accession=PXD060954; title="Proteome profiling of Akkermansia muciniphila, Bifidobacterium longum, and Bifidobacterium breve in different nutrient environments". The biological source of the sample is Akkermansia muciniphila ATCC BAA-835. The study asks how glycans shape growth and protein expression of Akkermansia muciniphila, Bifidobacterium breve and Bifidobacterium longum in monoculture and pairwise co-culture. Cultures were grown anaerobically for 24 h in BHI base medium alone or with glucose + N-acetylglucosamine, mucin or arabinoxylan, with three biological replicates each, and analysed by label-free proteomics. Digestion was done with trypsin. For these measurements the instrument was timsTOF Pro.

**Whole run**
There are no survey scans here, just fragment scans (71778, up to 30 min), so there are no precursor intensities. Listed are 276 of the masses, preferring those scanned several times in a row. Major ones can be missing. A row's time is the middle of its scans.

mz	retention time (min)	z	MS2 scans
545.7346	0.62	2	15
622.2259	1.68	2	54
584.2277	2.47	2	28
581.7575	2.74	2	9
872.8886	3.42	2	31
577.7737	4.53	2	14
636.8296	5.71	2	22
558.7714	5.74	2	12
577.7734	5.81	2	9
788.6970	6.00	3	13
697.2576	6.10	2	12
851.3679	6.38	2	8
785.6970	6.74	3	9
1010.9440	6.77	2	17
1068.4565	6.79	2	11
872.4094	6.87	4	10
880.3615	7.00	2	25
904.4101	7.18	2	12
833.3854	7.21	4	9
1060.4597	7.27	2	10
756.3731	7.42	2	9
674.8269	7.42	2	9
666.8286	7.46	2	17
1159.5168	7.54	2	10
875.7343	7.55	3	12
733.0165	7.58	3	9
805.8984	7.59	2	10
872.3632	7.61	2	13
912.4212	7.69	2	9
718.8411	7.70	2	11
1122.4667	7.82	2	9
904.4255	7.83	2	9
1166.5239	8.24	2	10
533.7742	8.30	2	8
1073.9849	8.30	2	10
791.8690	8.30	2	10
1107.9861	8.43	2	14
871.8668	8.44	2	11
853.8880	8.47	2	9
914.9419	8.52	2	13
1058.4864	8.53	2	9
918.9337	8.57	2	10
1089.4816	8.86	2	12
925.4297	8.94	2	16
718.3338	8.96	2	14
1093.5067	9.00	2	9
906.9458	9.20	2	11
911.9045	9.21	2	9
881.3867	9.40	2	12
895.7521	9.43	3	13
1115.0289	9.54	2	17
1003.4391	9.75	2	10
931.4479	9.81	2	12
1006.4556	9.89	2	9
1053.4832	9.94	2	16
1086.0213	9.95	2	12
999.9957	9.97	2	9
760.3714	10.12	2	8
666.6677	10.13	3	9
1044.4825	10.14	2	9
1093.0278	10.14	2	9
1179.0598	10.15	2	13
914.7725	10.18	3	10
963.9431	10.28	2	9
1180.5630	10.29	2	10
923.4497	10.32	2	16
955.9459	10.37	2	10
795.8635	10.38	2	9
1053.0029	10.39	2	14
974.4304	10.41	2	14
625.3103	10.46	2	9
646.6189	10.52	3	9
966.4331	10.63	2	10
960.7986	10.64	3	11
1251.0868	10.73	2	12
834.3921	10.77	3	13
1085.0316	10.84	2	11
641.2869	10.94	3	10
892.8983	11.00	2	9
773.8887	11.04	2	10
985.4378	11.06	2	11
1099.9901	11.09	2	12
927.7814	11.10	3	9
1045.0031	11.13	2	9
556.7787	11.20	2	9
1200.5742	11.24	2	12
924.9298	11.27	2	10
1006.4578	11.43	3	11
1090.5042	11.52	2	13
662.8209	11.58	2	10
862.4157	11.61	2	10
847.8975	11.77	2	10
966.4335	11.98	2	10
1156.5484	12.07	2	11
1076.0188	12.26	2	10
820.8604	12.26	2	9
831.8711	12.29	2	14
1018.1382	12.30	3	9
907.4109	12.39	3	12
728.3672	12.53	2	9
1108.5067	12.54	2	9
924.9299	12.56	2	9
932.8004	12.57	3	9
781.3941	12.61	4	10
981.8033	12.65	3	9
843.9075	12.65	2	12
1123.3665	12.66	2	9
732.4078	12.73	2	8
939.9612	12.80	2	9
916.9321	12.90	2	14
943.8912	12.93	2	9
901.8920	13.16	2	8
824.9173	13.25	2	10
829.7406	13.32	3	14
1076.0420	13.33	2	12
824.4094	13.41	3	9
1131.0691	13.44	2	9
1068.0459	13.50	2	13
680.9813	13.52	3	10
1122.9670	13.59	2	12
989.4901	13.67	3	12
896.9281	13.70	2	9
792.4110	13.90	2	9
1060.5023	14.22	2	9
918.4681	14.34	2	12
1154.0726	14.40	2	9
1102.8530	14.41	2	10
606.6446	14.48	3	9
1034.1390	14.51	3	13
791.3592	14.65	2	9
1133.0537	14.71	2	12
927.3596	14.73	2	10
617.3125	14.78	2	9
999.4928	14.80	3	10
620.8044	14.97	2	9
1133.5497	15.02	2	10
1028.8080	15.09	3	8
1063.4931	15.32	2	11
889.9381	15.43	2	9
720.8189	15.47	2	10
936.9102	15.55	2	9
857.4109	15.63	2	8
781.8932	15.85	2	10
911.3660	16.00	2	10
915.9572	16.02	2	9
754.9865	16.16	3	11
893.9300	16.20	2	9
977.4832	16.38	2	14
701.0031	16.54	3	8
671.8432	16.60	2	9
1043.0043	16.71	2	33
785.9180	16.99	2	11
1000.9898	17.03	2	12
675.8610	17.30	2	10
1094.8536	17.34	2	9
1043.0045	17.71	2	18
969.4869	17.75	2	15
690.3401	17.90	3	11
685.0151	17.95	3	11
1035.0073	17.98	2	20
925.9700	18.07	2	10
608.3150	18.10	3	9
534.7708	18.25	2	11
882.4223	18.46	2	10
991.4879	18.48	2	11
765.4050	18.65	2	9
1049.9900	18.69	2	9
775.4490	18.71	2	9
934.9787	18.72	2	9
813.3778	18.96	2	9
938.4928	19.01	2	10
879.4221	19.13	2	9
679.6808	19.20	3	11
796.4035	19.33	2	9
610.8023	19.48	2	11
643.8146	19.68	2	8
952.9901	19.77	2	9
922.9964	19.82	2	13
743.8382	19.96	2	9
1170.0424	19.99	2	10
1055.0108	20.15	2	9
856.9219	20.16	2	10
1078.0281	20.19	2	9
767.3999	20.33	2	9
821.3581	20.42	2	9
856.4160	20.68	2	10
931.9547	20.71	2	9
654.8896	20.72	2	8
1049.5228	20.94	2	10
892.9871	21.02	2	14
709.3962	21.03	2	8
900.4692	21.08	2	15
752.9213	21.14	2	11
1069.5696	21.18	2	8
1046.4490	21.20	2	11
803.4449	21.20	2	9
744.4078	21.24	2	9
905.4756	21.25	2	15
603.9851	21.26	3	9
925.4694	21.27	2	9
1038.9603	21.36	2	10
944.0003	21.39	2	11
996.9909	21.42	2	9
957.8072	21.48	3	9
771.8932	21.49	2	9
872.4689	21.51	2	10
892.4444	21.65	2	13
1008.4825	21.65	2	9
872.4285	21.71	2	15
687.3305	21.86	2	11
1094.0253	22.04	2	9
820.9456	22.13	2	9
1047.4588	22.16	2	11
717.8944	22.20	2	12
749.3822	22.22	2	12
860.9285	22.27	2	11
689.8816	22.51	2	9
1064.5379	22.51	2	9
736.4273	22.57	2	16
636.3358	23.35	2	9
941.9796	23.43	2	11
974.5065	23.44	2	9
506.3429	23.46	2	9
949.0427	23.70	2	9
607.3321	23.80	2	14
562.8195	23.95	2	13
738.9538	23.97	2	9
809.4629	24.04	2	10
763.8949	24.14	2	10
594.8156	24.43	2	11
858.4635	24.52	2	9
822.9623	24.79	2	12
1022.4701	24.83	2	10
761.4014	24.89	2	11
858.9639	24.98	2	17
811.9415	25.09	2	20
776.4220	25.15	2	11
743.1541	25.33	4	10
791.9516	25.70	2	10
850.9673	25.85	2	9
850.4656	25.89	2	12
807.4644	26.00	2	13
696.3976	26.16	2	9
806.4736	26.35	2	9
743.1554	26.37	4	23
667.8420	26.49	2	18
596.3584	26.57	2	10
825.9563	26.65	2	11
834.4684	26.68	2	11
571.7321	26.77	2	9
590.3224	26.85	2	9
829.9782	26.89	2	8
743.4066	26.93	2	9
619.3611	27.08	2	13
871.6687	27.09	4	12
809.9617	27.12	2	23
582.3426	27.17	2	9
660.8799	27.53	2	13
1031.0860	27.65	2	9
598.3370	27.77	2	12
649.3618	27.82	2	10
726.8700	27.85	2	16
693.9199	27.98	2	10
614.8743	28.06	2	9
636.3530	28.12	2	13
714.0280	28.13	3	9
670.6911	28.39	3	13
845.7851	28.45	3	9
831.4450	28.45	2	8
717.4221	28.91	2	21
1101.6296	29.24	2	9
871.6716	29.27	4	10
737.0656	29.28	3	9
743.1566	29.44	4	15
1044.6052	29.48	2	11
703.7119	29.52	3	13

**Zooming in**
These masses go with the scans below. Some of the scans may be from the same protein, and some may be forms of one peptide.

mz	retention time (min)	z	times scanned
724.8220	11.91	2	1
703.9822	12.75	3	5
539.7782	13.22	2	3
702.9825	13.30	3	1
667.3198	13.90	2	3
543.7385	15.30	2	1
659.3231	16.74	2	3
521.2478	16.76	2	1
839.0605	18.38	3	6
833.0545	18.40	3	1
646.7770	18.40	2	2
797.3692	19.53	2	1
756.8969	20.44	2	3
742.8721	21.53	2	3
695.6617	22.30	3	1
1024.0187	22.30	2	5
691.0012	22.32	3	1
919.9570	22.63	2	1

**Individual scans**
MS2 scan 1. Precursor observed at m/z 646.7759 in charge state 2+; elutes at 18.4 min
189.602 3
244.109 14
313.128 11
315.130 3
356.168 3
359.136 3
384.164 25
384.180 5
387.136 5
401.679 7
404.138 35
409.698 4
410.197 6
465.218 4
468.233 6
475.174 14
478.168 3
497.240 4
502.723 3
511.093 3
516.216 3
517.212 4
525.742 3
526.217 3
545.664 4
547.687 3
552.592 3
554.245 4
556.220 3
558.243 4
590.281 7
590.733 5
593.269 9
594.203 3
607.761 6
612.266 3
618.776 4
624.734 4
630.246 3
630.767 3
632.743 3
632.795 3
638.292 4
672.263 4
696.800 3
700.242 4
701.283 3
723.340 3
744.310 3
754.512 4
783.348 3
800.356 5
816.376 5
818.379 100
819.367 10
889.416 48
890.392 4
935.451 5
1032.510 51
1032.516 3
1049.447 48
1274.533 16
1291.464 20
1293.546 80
Top hit: GWC[+57.0215]APQQGTC[+57.0215]K
Est. probability: 0.99
Also possible: none close
From: NIF system FeS cluster assembly NifU N-terminal domain-containing protein (Amuc_1902, B2UNK0)
Annotation: {"244.109": "b2", "404.138": "b3", "409.698": "y7(2+)", "475.174": "b4", "516.216": "y9-H2O(2+)", "593.269": "y5", "818.379": "y7", "889.416": "y8", "1049.447": "y9"}

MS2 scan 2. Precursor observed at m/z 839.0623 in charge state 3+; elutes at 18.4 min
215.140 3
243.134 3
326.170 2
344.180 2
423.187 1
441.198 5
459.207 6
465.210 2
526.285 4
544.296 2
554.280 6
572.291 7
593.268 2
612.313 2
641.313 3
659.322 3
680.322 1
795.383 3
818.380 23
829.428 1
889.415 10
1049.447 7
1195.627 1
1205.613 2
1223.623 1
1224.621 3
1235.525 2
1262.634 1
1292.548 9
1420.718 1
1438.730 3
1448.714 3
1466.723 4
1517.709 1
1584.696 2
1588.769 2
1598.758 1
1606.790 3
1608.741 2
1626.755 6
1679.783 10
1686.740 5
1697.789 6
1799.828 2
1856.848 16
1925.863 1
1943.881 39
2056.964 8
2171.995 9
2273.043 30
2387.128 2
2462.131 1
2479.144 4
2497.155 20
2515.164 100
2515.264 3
Against scan 1, the neutral mass is about 1222.63 Da heavier. Shared peaks include scan 1's y5, y7, y8 and y9. Moved by the same mass: scan 1's b2 to 1466.723 (b14 here), b3 to 1626.755 (b15 here), b4 to 1697.789 (b16 here).
Top hit: EITDISGLTHGVGWC[+57.0215]APQQGTC[+57.0215]K
Est. probability: 0.99
Also possible: none close
From: NIF system FeS cluster assembly NifU N-terminal domain-containing protein (Amuc_1902, B2UNK0)
Annotation: {"215.140": "a2", "243.134": "b2", "326.170": "b3-H2O", "344.180": "b3", "441.198": "b4-H2O", "459.207": "b4", "465.210": "y4", "544.296": "a5", "554.280": "b5-H2O", "572.291": "b5", "593.268": "y5", "612.313": "b12(2+)", "641.313": "b6-H2O", "659.322": "b6", "818.380": "y7", "829.428": "b8", "889.415": "y8", "1049.447": "y9", "1195.627": "a12", "1205.613": "b12-H2O", "1223.623": "b12", "1235.525": "y10", "1262.634": "b13-H2O", "1292.548": "y11", "1438.730": "a14", "1448.714": "b14-H2O", "1466.723": "b14", "1598.758": "a15", "1608.741": "b15-H2O", "1626.755": "b15", "1679.783": "b16-H2O", "1686.740": "y15", "1697.789": "b16", "1799.828": "y16", "1856.848": "y17", "1925.863": "y18-H2O", "1943.881": "y18", "2056.964": "y19", "2171.995": "y20", "2273.043": "y21", "2515.164": "p"}

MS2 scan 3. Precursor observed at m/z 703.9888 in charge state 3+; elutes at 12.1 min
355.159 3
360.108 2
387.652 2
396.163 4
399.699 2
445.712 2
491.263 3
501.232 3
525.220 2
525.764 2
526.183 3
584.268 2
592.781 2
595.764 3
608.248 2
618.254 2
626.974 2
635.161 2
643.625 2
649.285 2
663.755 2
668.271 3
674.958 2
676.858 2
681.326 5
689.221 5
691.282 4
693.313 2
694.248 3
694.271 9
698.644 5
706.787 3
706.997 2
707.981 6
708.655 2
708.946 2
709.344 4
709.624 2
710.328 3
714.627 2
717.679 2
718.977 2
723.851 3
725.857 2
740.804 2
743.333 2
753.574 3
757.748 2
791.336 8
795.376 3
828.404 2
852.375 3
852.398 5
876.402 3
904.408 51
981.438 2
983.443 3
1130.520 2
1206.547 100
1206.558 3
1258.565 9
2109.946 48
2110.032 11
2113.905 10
Top hit: GC[+57.0215]NHGPAPIPQEGNW[+3.9949]TQSR
Est. probability: 0.90
Also possible: none close
From: NIF system FeS cluster assembly NifU N-terminal domain-containing protein (Amuc_1902, B2UNK0)
Annotation: {"355.159": "int PQE", "387.652": "b8-NH3(2+)", "396.163": "b8(2+)", "491.263": "y4", "501.232": "b10(2+)", "526.183": "b5", "649.285": "b13-H2O(2+)", "681.326": "y5", "694.271": "b7", "791.336": "b8", "795.376": "y6", "852.375": "b16-NH3(2+)", "852.398": "y7", "904.408": "b9", "981.438": "y8", "983.443": "b10-H2O", "1206.547": "y10", "1258.565": "b12", "2109.946": "p"}

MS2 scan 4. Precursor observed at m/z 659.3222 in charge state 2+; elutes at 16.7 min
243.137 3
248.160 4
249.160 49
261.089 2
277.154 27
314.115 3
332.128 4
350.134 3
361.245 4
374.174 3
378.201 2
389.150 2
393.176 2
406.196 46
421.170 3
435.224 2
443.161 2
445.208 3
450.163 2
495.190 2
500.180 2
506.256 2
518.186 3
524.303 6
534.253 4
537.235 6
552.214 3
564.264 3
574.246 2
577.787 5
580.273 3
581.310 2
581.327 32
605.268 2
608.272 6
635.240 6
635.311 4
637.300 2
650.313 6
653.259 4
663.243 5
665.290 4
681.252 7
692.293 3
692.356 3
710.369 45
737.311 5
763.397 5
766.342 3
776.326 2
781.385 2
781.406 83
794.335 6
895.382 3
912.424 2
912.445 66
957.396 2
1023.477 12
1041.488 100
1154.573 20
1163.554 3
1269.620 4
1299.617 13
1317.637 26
Top hit: YLEMAEGYITK
Est. probability: 0.99
Also possible: none close
From: NIF system FeS cluster assembly NifU N-terminal domain-containing protein (Amuc_1902, B2UNK0)
Annotation: {"248.160": "y2", "249.160": "a2", "261.089": "int EM", "277.154": "b2", "314.115": "int EMA-H2O", "332.128": "int EMA", "350.134": "int EGY", "361.245": "y3", "374.174": "int LEM", "378.201": "a3", "389.150": "int MAEG", "406.196": "b3", "421.170": "int AEGY", "435.224": "int GYIT", "445.208": "int LEMA", "524.303": "y4", "537.235": "b4", "577.787": "y10(2+)", "580.273": "a5", "581.327": "y5", "608.272": "b5", "650.313": "p-H2O(2+)", "692.356": "y6-H2O", "710.369": "y6", "737.311": "b6", "763.397": "y7-H2O", "766.342": "a7", "776.326": "b7-H2O", "781.406": "y7", "794.335": "b7", "912.445": "y8", "957.396": "b8", "1023.477": "y9-H2O", "1041.488": "y9", "1154.573": "y10", "1317.637": "p"}

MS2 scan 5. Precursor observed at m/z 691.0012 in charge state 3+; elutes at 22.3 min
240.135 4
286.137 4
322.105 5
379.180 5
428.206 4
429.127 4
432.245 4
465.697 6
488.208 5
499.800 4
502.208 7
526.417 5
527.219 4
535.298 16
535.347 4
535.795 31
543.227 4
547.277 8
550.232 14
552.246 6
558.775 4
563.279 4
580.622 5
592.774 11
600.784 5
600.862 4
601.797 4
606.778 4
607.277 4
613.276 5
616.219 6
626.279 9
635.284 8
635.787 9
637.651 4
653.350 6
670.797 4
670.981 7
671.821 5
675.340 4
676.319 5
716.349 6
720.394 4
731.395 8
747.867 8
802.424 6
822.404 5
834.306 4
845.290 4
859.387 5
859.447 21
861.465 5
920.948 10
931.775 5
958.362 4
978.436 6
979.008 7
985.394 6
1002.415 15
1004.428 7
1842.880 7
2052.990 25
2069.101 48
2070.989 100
Top hit: TQSAFSEGGLPIGAGLEDLGK with an aluminium ion in place of three protons (+23.958 Da); the site is not settled
Est. probability: 0.40
Also possible: another sequence or form (confidence 0.60)
From: NIF system FeS cluster assembly NifU N-terminal domain-containing protein (Amuc_1902, B2UNK0), if the peptide is right
Annotation: {"432.245": "y4", "535.298": "y11(2+)", "716.349": "y15-H2O(2+)", "731.395": "y7", "802.424": "y8", "859.447": "y9", "985.394": "b10-NH3", "1002.415": "b10", "2070.989": "p"}

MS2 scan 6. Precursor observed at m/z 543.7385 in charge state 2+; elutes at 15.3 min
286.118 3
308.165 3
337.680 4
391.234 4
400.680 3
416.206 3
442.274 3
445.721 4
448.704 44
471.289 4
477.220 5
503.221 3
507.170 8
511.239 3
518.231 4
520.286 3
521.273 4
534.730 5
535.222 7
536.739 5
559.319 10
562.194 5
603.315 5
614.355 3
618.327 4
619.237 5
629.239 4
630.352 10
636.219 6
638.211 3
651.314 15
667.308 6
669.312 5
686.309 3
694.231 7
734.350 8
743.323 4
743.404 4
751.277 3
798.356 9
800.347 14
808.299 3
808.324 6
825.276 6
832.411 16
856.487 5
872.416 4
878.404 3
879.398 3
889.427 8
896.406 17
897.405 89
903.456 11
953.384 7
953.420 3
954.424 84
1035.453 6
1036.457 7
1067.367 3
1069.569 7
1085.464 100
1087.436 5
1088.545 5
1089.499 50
Top hit: no confident match

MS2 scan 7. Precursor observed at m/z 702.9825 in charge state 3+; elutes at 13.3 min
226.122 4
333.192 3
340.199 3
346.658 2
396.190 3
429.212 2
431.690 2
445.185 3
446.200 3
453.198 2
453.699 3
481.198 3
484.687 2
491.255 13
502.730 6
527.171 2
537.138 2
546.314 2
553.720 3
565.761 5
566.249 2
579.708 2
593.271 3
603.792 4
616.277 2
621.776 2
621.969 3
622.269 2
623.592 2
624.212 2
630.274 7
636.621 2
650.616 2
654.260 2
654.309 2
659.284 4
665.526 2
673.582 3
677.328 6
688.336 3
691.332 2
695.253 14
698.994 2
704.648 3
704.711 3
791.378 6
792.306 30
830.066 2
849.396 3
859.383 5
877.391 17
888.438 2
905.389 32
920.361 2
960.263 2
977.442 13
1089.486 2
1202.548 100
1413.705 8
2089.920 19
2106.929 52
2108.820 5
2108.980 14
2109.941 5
Top hit: GC[+57.0215]N[+0.9840]HGPAPIPQEGNWTQSR
Est. probability: 0.85
Also possible: another sequence or form (confidence 0.15)
From: NIF system FeS cluster assembly NifU N-terminal domain-containing protein (Amuc_1902, B2UNK0)
Annotation: {"396.190": "y6(2+)", "453.198": "b9(2+)", "491.255": "y4", "527.171": "b5", "565.761": "b11(2+)", "593.271": "y10-NH3(2+)", "624.212": "b6", "630.274": "b12(2+)", "677.328": "y5", "695.253": "b7", "791.378": "y6", "792.306": "b8", "859.383": "b16(2+)", "877.391": "a9", "905.389": "b9", "977.442": "y8", "1202.548": "y10", "2106.929": "p"}

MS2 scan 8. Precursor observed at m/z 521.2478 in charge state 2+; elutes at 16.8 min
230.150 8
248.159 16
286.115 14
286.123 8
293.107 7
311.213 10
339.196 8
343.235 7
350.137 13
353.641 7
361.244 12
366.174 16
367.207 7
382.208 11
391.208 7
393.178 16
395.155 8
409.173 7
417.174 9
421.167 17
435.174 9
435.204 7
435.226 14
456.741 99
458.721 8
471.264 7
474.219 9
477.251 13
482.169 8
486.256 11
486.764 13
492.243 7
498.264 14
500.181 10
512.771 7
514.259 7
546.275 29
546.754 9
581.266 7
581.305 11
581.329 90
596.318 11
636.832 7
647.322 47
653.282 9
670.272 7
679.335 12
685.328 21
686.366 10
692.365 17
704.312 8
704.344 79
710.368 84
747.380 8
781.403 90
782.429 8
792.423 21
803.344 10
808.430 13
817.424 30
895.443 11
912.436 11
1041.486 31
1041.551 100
Relative to scan 4, the neutral mass is about 276.15 Da lighter. The peaks in common include scan 4's y2, y3, y5, y6, y7 and y8.
Top hit: EMAEGYITK
Est. probability: 0.99
Also possible: none close
From: NIF system FeS cluster assembly NifU N-terminal domain-containing protein (Amuc_1902, B2UNK0)
Annotation: {"230.150": "y2-H2O", "248.159": "y2", "343.235": "y3-H2O", "361.244": "y3", "382.208": "y7-H2O(2+)", "391.208": "y7(2+)", "421.167": "int AEGY", "500.181": "b5-H2O", "581.329": "y5", "692.365": "y6-H2O", "710.368": "y6", "781.403": "y7", "912.436": "y8", "1041.486": "p"}

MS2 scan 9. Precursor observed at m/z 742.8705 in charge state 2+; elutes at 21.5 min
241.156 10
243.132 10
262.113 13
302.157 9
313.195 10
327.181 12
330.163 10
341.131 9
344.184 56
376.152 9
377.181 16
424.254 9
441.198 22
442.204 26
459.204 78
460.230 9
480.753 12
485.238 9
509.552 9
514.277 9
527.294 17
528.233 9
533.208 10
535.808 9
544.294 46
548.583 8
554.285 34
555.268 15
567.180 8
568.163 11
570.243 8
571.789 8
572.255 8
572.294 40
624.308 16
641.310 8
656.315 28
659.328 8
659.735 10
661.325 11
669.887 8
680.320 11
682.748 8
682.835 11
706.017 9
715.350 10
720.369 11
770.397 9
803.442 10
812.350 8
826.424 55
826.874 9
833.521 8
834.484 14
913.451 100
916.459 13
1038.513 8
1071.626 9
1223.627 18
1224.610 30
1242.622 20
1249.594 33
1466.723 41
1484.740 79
Against scan 2, this peptide measures about 1030.44 Da lighter. Shared peaks include that scan's b2, b3, b4, b5, b6 and b12. Moved by the same mass: scan 2's y15 to 656.315 (y6 here), y17 to 826.424 (y8 here), y18 to 913.451 (y9 here), y21 to 1242.622 (y12 here).
Top hit: EITDISGLTHGVGW
Est. probability: 0.99
Also possible: none close
From: NIF system FeS cluster assembly NifU N-terminal domain-containing protein (Amuc_1902, B2UNK0)
Annotation: {"243.132": "b2", "344.184": "b3", "441.198": "b4-H2O", "459.204": "b4", "544.294": "a5", "554.285": "b5-H2O", "555.268": "y5", "572.294": "b5", "641.310": "b6-H2O", "656.315": "y6", "659.328": "b6", "826.424": "y8", "913.451": "y9", "1223.627": "b12", "1224.610": "y12-H2O", "1242.622": "y12", "1484.740": "p"}

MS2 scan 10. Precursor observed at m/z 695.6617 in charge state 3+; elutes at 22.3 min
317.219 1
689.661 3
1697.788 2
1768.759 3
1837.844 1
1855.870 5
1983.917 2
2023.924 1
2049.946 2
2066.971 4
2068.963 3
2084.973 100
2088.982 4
Top hit: TQSAFSEGGLPIGAGLEDLGK with a calcium ion in place of two protons (+37.947 Da); the site is not settled
Est. probability: 0.30
Also possible: another sequence or form (confidence 0.70)
From: NIF system FeS cluster assembly NifU N-terminal domain-containing protein (Amuc_1902, B2UNK0), if the peptide is right
Annotation: {"317.219": "y3", "689.661": "p-H2O(3+)", "1697.788": "y17", "1768.759": "b18", "1837.844": "y19-H2O", "1855.870": "y19", "1983.917": "y20", "2084.973": "p"}

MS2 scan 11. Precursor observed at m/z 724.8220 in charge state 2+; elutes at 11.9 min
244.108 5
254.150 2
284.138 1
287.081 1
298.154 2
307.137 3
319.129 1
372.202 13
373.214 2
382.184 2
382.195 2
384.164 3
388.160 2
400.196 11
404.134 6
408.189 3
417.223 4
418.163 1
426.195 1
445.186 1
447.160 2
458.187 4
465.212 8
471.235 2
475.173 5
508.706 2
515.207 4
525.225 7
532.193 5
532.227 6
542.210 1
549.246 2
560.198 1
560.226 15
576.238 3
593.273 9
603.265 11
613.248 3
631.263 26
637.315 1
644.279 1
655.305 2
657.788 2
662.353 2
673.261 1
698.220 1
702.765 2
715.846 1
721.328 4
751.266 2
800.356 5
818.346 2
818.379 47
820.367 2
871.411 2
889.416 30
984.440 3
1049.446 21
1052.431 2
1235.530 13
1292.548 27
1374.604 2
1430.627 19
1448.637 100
Against scan 1, the neutral mass is about 156.09 Da heavier. Recurring here: scan 1's y5, y7, y8 and y9. Shifted by that mass: scan 1's b2 to 400.196 (b4 here), b3 to 560.226 (b5 here), b4 to 631.263 (b6 here).
Top hit: GVGWC[+57.0215]APQQGTC[+57.0215]K
Est. probability: 0.99
Also possible: none close
From: NIF system FeS cluster assembly NifU N-terminal domain-containing protein (Amuc_1902, B2UNK0)
Annotation: {"244.108": "int GW", "372.202": "a4", "382.184": "b4-H2O", "400.196": "b4", "404.134": "int GWC[+57.0215]", "408.189": "y3", "465.212": "y4", "475.173": "int GWC[+57.0215]A", "515.207": "int WC[+57.0215]AP", "525.225": "y9(2+)", "542.210": "b5-H2O", "560.226": "b5", "576.238": "y5-NH3", "593.273": "y5", "603.265": "a6", "613.248": "b6-H2O", "631.263": "b6", "721.328": "y6", "818.379": "y7", "871.411": "y8-H2O", "889.416": "y8", "984.440": "b9", "1049.446": "y9", "1235.530": "y10", "1292.548": "y11", "1448.637": "p"}

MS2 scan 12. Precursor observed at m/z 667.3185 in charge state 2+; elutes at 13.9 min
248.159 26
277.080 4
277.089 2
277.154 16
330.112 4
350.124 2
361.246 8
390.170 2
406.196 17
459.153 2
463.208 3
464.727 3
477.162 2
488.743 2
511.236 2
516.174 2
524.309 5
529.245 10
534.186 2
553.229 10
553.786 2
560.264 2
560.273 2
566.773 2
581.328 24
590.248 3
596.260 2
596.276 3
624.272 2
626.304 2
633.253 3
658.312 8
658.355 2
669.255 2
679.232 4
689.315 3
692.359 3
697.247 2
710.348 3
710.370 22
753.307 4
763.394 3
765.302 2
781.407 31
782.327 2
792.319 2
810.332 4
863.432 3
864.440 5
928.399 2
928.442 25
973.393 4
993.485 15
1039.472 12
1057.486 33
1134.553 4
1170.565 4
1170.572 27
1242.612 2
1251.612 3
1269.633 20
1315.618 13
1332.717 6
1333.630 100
Relative to scan 4, this peptide measures about 15.99 Da heavier. Recurring here: that scan's b2, b3, y2, y3, y4, y5, y6 and y7. Moved by the same mass: scan 4's b4 to 553.229, b5 to 624.272, b6 to 753.307, b7 to 810.332, b8 to 973.393.
Top hit: YLEM[+15.9949]AEGYITK
Est. probability: 0.99
Also possible: none close
From: NIF system FeS cluster assembly NifU N-terminal domain-containing protein (Amuc_1902, B2UNK0)
Annotation: {"248.159": "y2", "277.154": "b2", "361.246": "y3", "390.170": "int LEM[+15.9949]", "406.196": "b3", "464.727": "y8(2+)", "477.162": "int EM[+15.9949]AE", "524.309": "y4", "529.245": "y9(2+)", "553.229": "b4", "560.273": "b5-CH4SO", "581.328": "y5", "596.276": "a5", "624.272": "b5", "658.312": "p-H2O(2+)", "689.315": "b6-CH4SO", "692.359": "y6-H2O", "710.370": "y6", "753.307": "b6", "763.394": "y7-H2O", "781.407": "y7", "792.319": "b7-H2O", "810.332": "b7", "864.440": "y8-CH4SO", "928.442": "y8", "973.393": "b8", "993.485": "y9-CH4SO", "1039.472": "y9-H2O", "1057.486": "y9", "1170.572": "y10", "1333.630": "p"}

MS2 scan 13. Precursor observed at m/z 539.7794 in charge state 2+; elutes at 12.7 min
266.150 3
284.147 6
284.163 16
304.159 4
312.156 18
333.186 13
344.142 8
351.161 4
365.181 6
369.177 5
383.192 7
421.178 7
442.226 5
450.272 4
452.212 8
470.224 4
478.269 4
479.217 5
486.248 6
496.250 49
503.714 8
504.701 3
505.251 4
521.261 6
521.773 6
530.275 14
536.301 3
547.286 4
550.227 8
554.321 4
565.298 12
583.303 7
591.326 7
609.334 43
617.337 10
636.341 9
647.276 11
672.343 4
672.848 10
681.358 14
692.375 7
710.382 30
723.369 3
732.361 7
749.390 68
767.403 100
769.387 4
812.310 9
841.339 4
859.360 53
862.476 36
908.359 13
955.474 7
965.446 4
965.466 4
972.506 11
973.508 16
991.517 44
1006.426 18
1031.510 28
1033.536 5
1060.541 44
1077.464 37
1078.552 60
Top hit: SQ[-17.0265]IGTLYGTR
Est. probability: 0.70
Also possible: another sequence or form (confidence 0.30)
From: NIF system FeS cluster assembly NifU N-terminal domain-containing protein (Amuc_1902, B2UNK0), if the peptide is right
Annotation: {"284.163": "a3", "312.156": "b3", "333.186": "y3", "369.177": "b4", "383.192": "int Q[-17.0265]IGT", "442.226": "a5", "452.212": "b5-H2O", "470.224": "b5", "496.250": "y4", "565.298": "b6-H2O", "583.303": "b6", "591.326": "y5-H2O", "609.334": "y5", "692.375": "y6-H2O", "710.382": "y6", "749.390": "y7-H2O", "767.403": "y7", "862.476": "y8-H2O", "973.508": "y9-H2O", "991.517": "y9", "1078.552": "p"}

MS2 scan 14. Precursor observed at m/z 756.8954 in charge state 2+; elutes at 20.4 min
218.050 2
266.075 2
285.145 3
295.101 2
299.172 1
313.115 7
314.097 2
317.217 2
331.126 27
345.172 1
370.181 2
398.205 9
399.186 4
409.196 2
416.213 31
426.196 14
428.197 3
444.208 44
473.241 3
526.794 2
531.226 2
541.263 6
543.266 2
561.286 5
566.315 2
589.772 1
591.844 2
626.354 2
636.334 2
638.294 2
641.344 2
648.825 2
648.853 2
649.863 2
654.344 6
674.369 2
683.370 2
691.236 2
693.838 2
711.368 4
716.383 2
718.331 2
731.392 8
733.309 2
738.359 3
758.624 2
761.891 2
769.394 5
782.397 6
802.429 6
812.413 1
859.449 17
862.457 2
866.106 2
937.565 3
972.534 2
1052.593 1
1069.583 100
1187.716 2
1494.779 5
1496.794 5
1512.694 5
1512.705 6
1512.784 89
Top hit: SEGGLPIGAGLEDLGK
Est. probability: 0.99
Also possible: none close
From: NIF system FeS cluster assembly NifU N-terminal domain-containing protein (Amuc_1902, B2UNK0)
Annotation: {"299.172": "int IGAG", "313.115": "b4-H2O", "317.217": "y3", "331.126": "b4", "416.213": "a5", "426.196": "b5-H2O", "444.208": "b5", "541.263": "b6", "561.286": "y5", "591.844": "y12(2+)", "636.334": "b7-H2O", "648.853": "y14(2+)", "654.344": "b7", "674.369": "y6", "683.370": "a8", "711.368": "b8", "731.392": "y7", "782.397": "b9", "802.429": "y8", "859.449": "y9", "972.534": "y10", "1069.583": "y11", "1512.784": "p"}

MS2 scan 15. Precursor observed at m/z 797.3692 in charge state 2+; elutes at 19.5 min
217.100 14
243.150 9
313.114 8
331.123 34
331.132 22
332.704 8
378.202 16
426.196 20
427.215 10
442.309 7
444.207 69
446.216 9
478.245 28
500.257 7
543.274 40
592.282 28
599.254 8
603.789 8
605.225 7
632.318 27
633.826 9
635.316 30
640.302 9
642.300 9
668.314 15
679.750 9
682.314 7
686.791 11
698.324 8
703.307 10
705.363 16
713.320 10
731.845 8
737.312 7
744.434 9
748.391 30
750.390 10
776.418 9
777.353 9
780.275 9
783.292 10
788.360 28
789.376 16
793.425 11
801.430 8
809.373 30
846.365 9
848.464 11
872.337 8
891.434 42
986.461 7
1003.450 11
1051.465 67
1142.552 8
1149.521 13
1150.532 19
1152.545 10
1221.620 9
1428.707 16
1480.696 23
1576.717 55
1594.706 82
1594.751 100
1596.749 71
Top hit: NTDLVC[+57.0215]DAINTAMR
Est. probability: 0.99
Also possible: none close
From: NIF system FeS cluster assembly NifU N-terminal domain-containing protein (Amuc_1902, B2UNK0)
Annotation: {"313.114": "b3-H2O", "331.123": "b3", "426.196": "b4-H2O", "444.207": "b4", "446.216": "y8(2+)", "478.245": "y4", "543.274": "b5", "592.282": "y5", "632.318": "y11(2+)", "703.307": "b6", "705.363": "y6", "731.845": "y13-NH3(2+)", "776.418": "y7", "788.360": "p-H2O(2+)", "872.337": "b8-NH3", "891.434": "y8", "1051.465": "y9", "1150.532": "y10"}

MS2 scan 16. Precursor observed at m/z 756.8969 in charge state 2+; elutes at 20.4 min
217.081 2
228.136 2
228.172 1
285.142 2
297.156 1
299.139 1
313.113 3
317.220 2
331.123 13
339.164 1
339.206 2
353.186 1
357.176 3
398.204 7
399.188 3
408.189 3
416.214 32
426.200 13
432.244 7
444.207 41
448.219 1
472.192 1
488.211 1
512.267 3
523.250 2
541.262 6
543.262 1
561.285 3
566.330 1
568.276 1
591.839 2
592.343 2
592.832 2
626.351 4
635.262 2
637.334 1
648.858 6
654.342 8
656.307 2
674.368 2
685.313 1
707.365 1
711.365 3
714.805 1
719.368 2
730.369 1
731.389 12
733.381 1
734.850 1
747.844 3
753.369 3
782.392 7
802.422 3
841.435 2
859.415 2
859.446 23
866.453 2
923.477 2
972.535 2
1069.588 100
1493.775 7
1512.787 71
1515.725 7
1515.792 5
The same precursor as scan 14 and at about the same time. Shared peaks include that scan's y6, y7, y8, y9, y10, y11, y12(2+) and y14(2+).
Top hit: SEGGLPIGAGLEDLGK
Est. probability: 0.99
Also possible: none close
From: NIF system FeS cluster assembly NifU N-terminal domain-containing protein (Amuc_1902, B2UNK0)
Annotation: {"217.081": "b2", "313.113": "b4-H2O", "317.220": "y3", "331.123": "b4", "357.176": "int EGGL", "416.214": "a5", "426.200": "b5-H2O", "432.244": "y4", "444.207": "b5", "523.250": "b6-H2O", "541.262": "b6", "561.285": "y5", "591.839": "y12(2+)", "592.343": "y12(2+) isotope", "626.351": "a7", "648.858": "y14(2+)", "654.342": "b7", "674.368": "y6", "711.365": "b8", "731.389": "y7", "782.392": "b9", "802.422": "y8", "841.435": "y9-H2O", "859.446": "y9", "972.535": "y10", "1069.588": "y11", "1512.787": "p"}

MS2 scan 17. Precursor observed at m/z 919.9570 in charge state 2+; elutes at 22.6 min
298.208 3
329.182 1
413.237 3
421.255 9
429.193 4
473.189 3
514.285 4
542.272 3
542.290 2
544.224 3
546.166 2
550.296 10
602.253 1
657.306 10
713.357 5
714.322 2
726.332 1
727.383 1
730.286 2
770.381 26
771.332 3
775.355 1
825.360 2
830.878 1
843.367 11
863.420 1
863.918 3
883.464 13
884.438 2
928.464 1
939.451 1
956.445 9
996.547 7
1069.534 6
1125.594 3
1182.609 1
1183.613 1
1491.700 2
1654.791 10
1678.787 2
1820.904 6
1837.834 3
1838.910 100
Top hit: LALDEDGEIIGYEFVR
Est. probability: 0.99
Also possible: none close
From: NIF system FeS cluster assembly NifU N-terminal domain-containing protein (Amuc_1902, B2UNK0)
Annotation: {"298.208": "b3", "413.237": "b4", "421.255": "y3", "429.193": "int ALDE", "473.189": "int LDED", "550.296": "y4", "657.306": "b6", "713.357": "y5", "714.322": "b7", "770.381": "y6", "825.360": "b8-H2O", "843.367": "b8", "863.420": "y15(2+)", "883.464": "y7", "928.464": "a9", "956.445": "b9", "996.547": "y8", "1069.534": "b10", "1125.594": "y9", "1182.609": "y10", "1183.613": "y10 isotope", "1654.791": "y14", "1838.910": "p"}

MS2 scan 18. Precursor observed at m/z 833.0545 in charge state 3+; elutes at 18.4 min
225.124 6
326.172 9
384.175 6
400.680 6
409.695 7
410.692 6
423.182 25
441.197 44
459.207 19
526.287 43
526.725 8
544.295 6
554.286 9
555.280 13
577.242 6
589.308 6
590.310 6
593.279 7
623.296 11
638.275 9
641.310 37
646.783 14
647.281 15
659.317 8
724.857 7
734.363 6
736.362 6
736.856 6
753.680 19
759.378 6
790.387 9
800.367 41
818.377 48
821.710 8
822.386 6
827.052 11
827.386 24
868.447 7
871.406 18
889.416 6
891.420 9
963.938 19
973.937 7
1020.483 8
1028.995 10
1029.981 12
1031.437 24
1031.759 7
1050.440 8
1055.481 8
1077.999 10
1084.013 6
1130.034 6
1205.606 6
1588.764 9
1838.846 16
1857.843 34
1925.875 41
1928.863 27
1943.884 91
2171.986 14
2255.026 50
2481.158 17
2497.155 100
Top hit: EITDISGLT[-18.0106]HGVGWC[+57.0215]APQQGTC[+57.0215]K
Est. probability: 0.30
Also possible: another sequence or form (confidence 0.70)
From: NIF system FeS cluster assembly NifU N-terminal domain-containing protein (Amuc_1902, B2UNK0), if the peptide is right
Annotation: {"225.124": "b2-H2O", "326.172": "b3-H2O", "409.695": "y7(2+)", "441.197": "b4-H2O", "459.207": "b4", "554.286": "b5-H2O", "593.279": "y5", "638.275": "y11-NH3(2+)", "641.310": "b6-H2O", "646.783": "y11(2+)", "647.281": "y11(2+) isotope", "659.317": "b6", "724.857": "b14(2+)", "800.367": "y7-H2O", "818.377": "y7", "827.052": "p-H2O(3+)", "827.386": "p-NH3(3+)", "871.406": "y8-H2O", "889.416": "y8", "891.420": "y16(2+)", "1031.437": "y9-H2O", "1205.606": "b12", "1838.846": "y17", "1925.875": "y18", "2255.026": "y21", "2497.155": "p"}

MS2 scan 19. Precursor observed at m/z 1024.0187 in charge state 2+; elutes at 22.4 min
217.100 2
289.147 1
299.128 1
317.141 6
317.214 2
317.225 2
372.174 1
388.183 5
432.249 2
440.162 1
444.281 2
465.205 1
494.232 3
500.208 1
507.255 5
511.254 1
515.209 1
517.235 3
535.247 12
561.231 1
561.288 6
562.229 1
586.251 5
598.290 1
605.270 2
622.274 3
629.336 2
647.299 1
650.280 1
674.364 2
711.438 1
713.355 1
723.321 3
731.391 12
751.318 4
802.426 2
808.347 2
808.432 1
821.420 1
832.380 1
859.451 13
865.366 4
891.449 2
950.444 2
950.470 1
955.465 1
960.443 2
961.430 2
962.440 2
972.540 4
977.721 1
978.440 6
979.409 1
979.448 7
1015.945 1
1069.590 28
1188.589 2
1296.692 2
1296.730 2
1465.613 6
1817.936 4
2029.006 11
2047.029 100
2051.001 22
Against scan 16, the neutral mass is about 534.24 Da heavier. The peaks in common include scan 16's y4, y5, y6, y7, y8, y9, y10 and y11. Shifted by that mass: scan 16's b2 to 751.318 (b7 here), b4 to 865.366 (b9 here), b5 to 978.440 (b10 here), b7 to 1188.589 (b12 here).
Top hit: TQSAFSEGGLPIGAGLEDLGK
Est. probability: 0.99
Also possible: none close
From: NIF system FeS cluster assembly NifU N-terminal domain-containing protein (Amuc_1902, B2UNK0)
Annotation: {"289.147": "a3", "317.141": "b3", "317.214": "y3", "388.183": "b4", "432.249": "y4", "507.255": "a5", "517.235": "b5-H2O", "535.247": "b5", "561.288": "y5", "622.274": "b6", "674.364": "y6", "731.391": "y7", "751.318": "b7", "802.426": "y8", "808.347": "b8", "821.420": "y17-H2O(2+)", "859.451": "y9", "865.366": "b9", "960.443": "b10-H2O", "961.430": "b10-NH3", "972.540": "y10", "978.440": "b10", "979.448": "b10 isotope", "1069.590": "y11", "1188.589": "b12", "1296.730": "y14", "1817.936": "y19", "2047.029": "p"}

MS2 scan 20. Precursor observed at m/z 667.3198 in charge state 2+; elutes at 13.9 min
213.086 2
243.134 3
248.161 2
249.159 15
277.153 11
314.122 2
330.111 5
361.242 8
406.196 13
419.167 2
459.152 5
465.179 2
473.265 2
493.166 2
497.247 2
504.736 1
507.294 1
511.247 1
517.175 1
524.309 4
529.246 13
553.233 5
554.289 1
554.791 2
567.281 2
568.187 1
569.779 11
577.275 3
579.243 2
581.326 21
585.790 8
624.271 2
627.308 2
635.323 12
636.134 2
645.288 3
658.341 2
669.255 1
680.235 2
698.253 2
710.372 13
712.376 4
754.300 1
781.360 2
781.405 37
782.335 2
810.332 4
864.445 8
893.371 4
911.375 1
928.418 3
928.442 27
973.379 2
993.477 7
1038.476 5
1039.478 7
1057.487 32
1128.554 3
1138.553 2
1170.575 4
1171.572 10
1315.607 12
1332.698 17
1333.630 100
Same precursor as scan 12 and at about the same time. The peaks in common include scan 12's y4, y5, y6, y7, y8, y9, y9(2+) and y10.
Top hit: YLEM[+15.9949]AEGYITK
Est. probability: 0.99
Also possible: none close
From: NIF system FeS cluster assembly NifU N-terminal domain-containing protein (Amuc_1902, B2UNK0)
Annotation: {"243.134": "int LE", "248.161": "y2", "249.159": "a2", "277.153": "b2", "361.242": "y3", "406.196": "b3", "497.247": "y9-CH4SO(2+)", "524.309": "y4", "529.246": "y9(2+)", "553.233": "b4", "577.275": "y10-NH3(2+)", "581.326": "y5", "585.790": "y10(2+)", "624.271": "b5", "635.323": "p-CH4SO(2+)", "710.372": "y6", "781.405": "y7", "782.335": "a7", "810.332": "b7", "864.445": "y8-CH4SO", "928.442": "y8", "973.379": "b8", "1039.478": "y9-H2O", "1057.487": "y9", "1170.575": "y10", "1333.630": "p"}

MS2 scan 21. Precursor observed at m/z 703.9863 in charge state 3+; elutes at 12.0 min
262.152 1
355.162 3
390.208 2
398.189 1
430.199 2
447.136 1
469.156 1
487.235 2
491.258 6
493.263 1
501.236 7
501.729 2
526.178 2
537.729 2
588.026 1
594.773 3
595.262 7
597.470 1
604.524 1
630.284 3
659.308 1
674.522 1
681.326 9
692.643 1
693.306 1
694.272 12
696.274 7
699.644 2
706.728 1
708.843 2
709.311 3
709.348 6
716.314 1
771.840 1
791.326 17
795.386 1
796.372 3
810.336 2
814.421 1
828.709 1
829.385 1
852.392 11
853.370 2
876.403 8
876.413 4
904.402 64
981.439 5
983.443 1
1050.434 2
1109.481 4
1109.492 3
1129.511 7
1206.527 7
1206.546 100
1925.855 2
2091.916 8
Same precursor as scan 3 and at about the same time. Shared peaks include scan 3's b9, b10(2+), y4, y5, y6, y7, y8 and y10.
Top hit: GC[+57.0215]NHGPAPIPQEGNW[+3.9949]TQSR
Est. probability: 0.90
Also possible: none close
From: NIF system FeS cluster assembly NifU N-terminal domain-containing protein (Amuc_1902, B2UNK0)
Annotation: {"262.152": "y2", "355.162": "int PQE", "390.208": "y3", "398.189": "y6(2+)", "469.156": "b4", "491.258": "y4", "501.236": "b10(2+)", "526.178": "b5", "594.773": "y10-H2O(2+)", "595.262": "y10-NH3(2+)", "681.326": "y5", "694.272": "b7", "708.843": "y12(2+)", "791.326": "b8", "795.386": "y6", "852.392": "y7", "876.413": "a9", "904.402": "b9", "981.439": "y8", "983.443": "b10-H2O", "1109.492": "y9", "1129.511": "b11", "1206.546": "y10"}

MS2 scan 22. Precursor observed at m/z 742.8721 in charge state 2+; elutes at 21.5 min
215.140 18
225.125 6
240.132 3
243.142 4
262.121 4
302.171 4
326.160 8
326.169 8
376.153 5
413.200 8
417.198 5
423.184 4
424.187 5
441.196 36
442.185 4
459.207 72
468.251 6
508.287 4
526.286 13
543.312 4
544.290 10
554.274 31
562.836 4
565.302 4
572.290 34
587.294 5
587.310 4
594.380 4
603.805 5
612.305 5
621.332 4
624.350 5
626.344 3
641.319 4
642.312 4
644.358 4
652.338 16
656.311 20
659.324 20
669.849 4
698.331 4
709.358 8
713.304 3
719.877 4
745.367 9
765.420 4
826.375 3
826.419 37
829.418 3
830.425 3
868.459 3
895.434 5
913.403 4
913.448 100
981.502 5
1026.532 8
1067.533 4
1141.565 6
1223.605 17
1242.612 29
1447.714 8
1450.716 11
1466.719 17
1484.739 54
The same precursor as scan 9 and at about the same time. Recurring here: that scan's b4, b5, b6, b12, y6, y8, y9 and y12.
Top hit: EITDISGLTHGVGW
Est. probability: 0.99
Also possible: none close
From: NIF system FeS cluster assembly NifU N-terminal domain-containing protein (Amuc_1902, B2UNK0)
Annotation: {"215.140": "a2", "225.125": "b2-H2O", "262.121": "y2", "326.169": "b3-H2O", "417.198": "int TDIS", "441.196": "b4-H2O", "459.207": "b4", "554.274": "b5-H2O", "572.290": "b5", "612.305": "b12(2+)", "641.319": "b6-H2O", "656.311": "y6", "659.324": "b6", "698.331": "b7-H2O", "826.419": "y8", "829.418": "b8", "830.425": "b8 isotope", "895.434": "y9-H2O", "913.448": "y9", "1026.532": "y10", "1067.533": "b10", "1141.565": "y11", "1223.605": "b12", "1242.612": "y12", "1484.739": "p"}

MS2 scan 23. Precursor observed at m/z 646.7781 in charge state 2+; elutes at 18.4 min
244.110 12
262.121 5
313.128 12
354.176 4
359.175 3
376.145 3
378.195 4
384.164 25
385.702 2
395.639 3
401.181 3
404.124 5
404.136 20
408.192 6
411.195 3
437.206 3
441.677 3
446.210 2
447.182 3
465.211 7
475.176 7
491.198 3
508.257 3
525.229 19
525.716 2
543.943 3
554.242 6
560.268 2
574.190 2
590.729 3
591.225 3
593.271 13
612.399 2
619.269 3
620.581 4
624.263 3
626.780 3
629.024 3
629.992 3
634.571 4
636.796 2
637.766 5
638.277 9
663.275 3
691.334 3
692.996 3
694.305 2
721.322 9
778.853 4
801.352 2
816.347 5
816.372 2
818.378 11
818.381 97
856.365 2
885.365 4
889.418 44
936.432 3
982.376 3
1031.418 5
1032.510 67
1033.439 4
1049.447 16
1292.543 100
The same precursor as scan 1 and at about the same time. The peaks in common include that scan's b2, b3, b4, y5, y7, y8 and y9.
Top hit: GWC[+57.0215]APQQGTC[+57.0215]K
Est. probability: 0.99
Also possible: none close
From: NIF system FeS cluster assembly NifU N-terminal domain-containing protein (Amuc_1902, B2UNK0)
Annotation: {"244.110": "b2", "354.176": "int PQQ", "376.145": "a3", "401.181": "y7-NH3(2+)", "404.136": "b3", "408.192": "y3", "411.195": "int PQQG", "447.182": "a4", "465.211": "y4", "475.176": "b4", "525.229": "y9(2+)", "593.271": "y5", "637.766": "p-H2O(2+)", "721.322": "y6", "801.352": "y7-NH3", "818.381": "y7", "885.365": "b8", "889.418": "y8", "1049.447": "y9", "1292.543": "p"}

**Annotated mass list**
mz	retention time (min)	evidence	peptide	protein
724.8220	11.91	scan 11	GVGWC[+57.0215]APQQGTC[+57.0215]K	NIF system FeS cluster assembly NifU N-terminal domain-containing protein (B2UNK0)
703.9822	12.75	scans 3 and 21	GC[+57.0215]NHGPAPIPQEGNW[+3.9949]TQSR	NIF system FeS cluster assembly NifU N-terminal domain-containing protein (B2UNK0)
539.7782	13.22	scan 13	SQ[-17.0265]IGTLYGTR (uncertain)	NIF system FeS cluster assembly NifU N-terminal domain-containing protein (B2UNK0), if the peptide is right
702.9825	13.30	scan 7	GC[+57.0215]N[+0.9840]HGPAPIPQEGNWTQSR	NIF system FeS cluster assembly NifU N-terminal domain-containing protein (B2UNK0)
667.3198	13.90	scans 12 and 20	YLEM[+15.9949]AEGYITK	NIF system FeS cluster assembly NifU N-terminal domain-containing protein (B2UNK0)
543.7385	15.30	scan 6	no label	-
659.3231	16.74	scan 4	YLEMAEGYITK	NIF system FeS cluster assembly NifU N-terminal domain-containing protein (B2UNK0)
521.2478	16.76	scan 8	EMAEGYITK	NIF system FeS cluster assembly NifU N-terminal domain-containing protein (B2UNK0)
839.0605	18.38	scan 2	EITDISGLTHGVGWC[+57.0215]APQQGTC[+57.0215]K	NIF system FeS cluster assembly NifU N-terminal domain-containing protein (B2UNK0)
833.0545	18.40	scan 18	EITDISGLT[-18.0106]HGVGWC[+57.0215]APQQGTC[+57.0215]K (only a guess)	NIF system FeS cluster assembly NifU N-terminal domain-containing protein (B2UNK0), if the peptide is right
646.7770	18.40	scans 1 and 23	GWC[+57.0215]APQQGTC[+57.0215]K	NIF system FeS cluster assembly NifU N-terminal domain-containing protein (B2UNK0)
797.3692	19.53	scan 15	NTDLVC[+57.0215]DAINTAMR	NIF system FeS cluster assembly NifU N-terminal domain-containing protein (B2UNK0)
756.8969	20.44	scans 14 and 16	SEGGLPIGAGLEDLGK	NIF system FeS cluster assembly NifU N-terminal domain-containing protein (B2UNK0)
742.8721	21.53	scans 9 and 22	EITDISGLTHGVGW	NIF system FeS cluster assembly NifU N-terminal domain-containing protein (B2UNK0)
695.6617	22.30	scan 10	TQSAFSEGGLPIGAGLEDLGK plus a calcium ion in place of two protons (+37.947 Da), site not determined (only a guess)	NIF system FeS cluster assembly NifU N-terminal domain-containing protein (B2UNK0), if the peptide is right
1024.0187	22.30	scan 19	TQSAFSEGGLPIGAGLEDLGK	NIF system FeS cluster assembly NifU N-terminal domain-containing protein (B2UNK0)
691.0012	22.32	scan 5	TQSAFSEGGLPIGAGLEDLGK with an aluminium ion in place of three protons (+23.958 Da) (unlocalised) (only a guess)	NIF system FeS cluster assembly NifU N-terminal domain-containing protein (B2UNK0), if the peptide is right
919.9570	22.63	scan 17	LALDEDGEIIGYEFVR	NIF system FeS cluster assembly NifU N-terminal domain-containing protein (B2UNK0)

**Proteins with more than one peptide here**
- Scans 1, 2, 3, 4, 7, 8, 9, 11, 12, 14, 15, 16, 17, 19, 20, 21, 22 and 23: 11 peptides of NIF system FeS cluster assembly NifU N-terminal domain-containing protein (Amuc_1902, B2UNK0). These scans cover residues 16-57, 101-114, 125-145 and 164-190 of its 230 residues. Scans 5, 10, 13 and 18 may belong here too.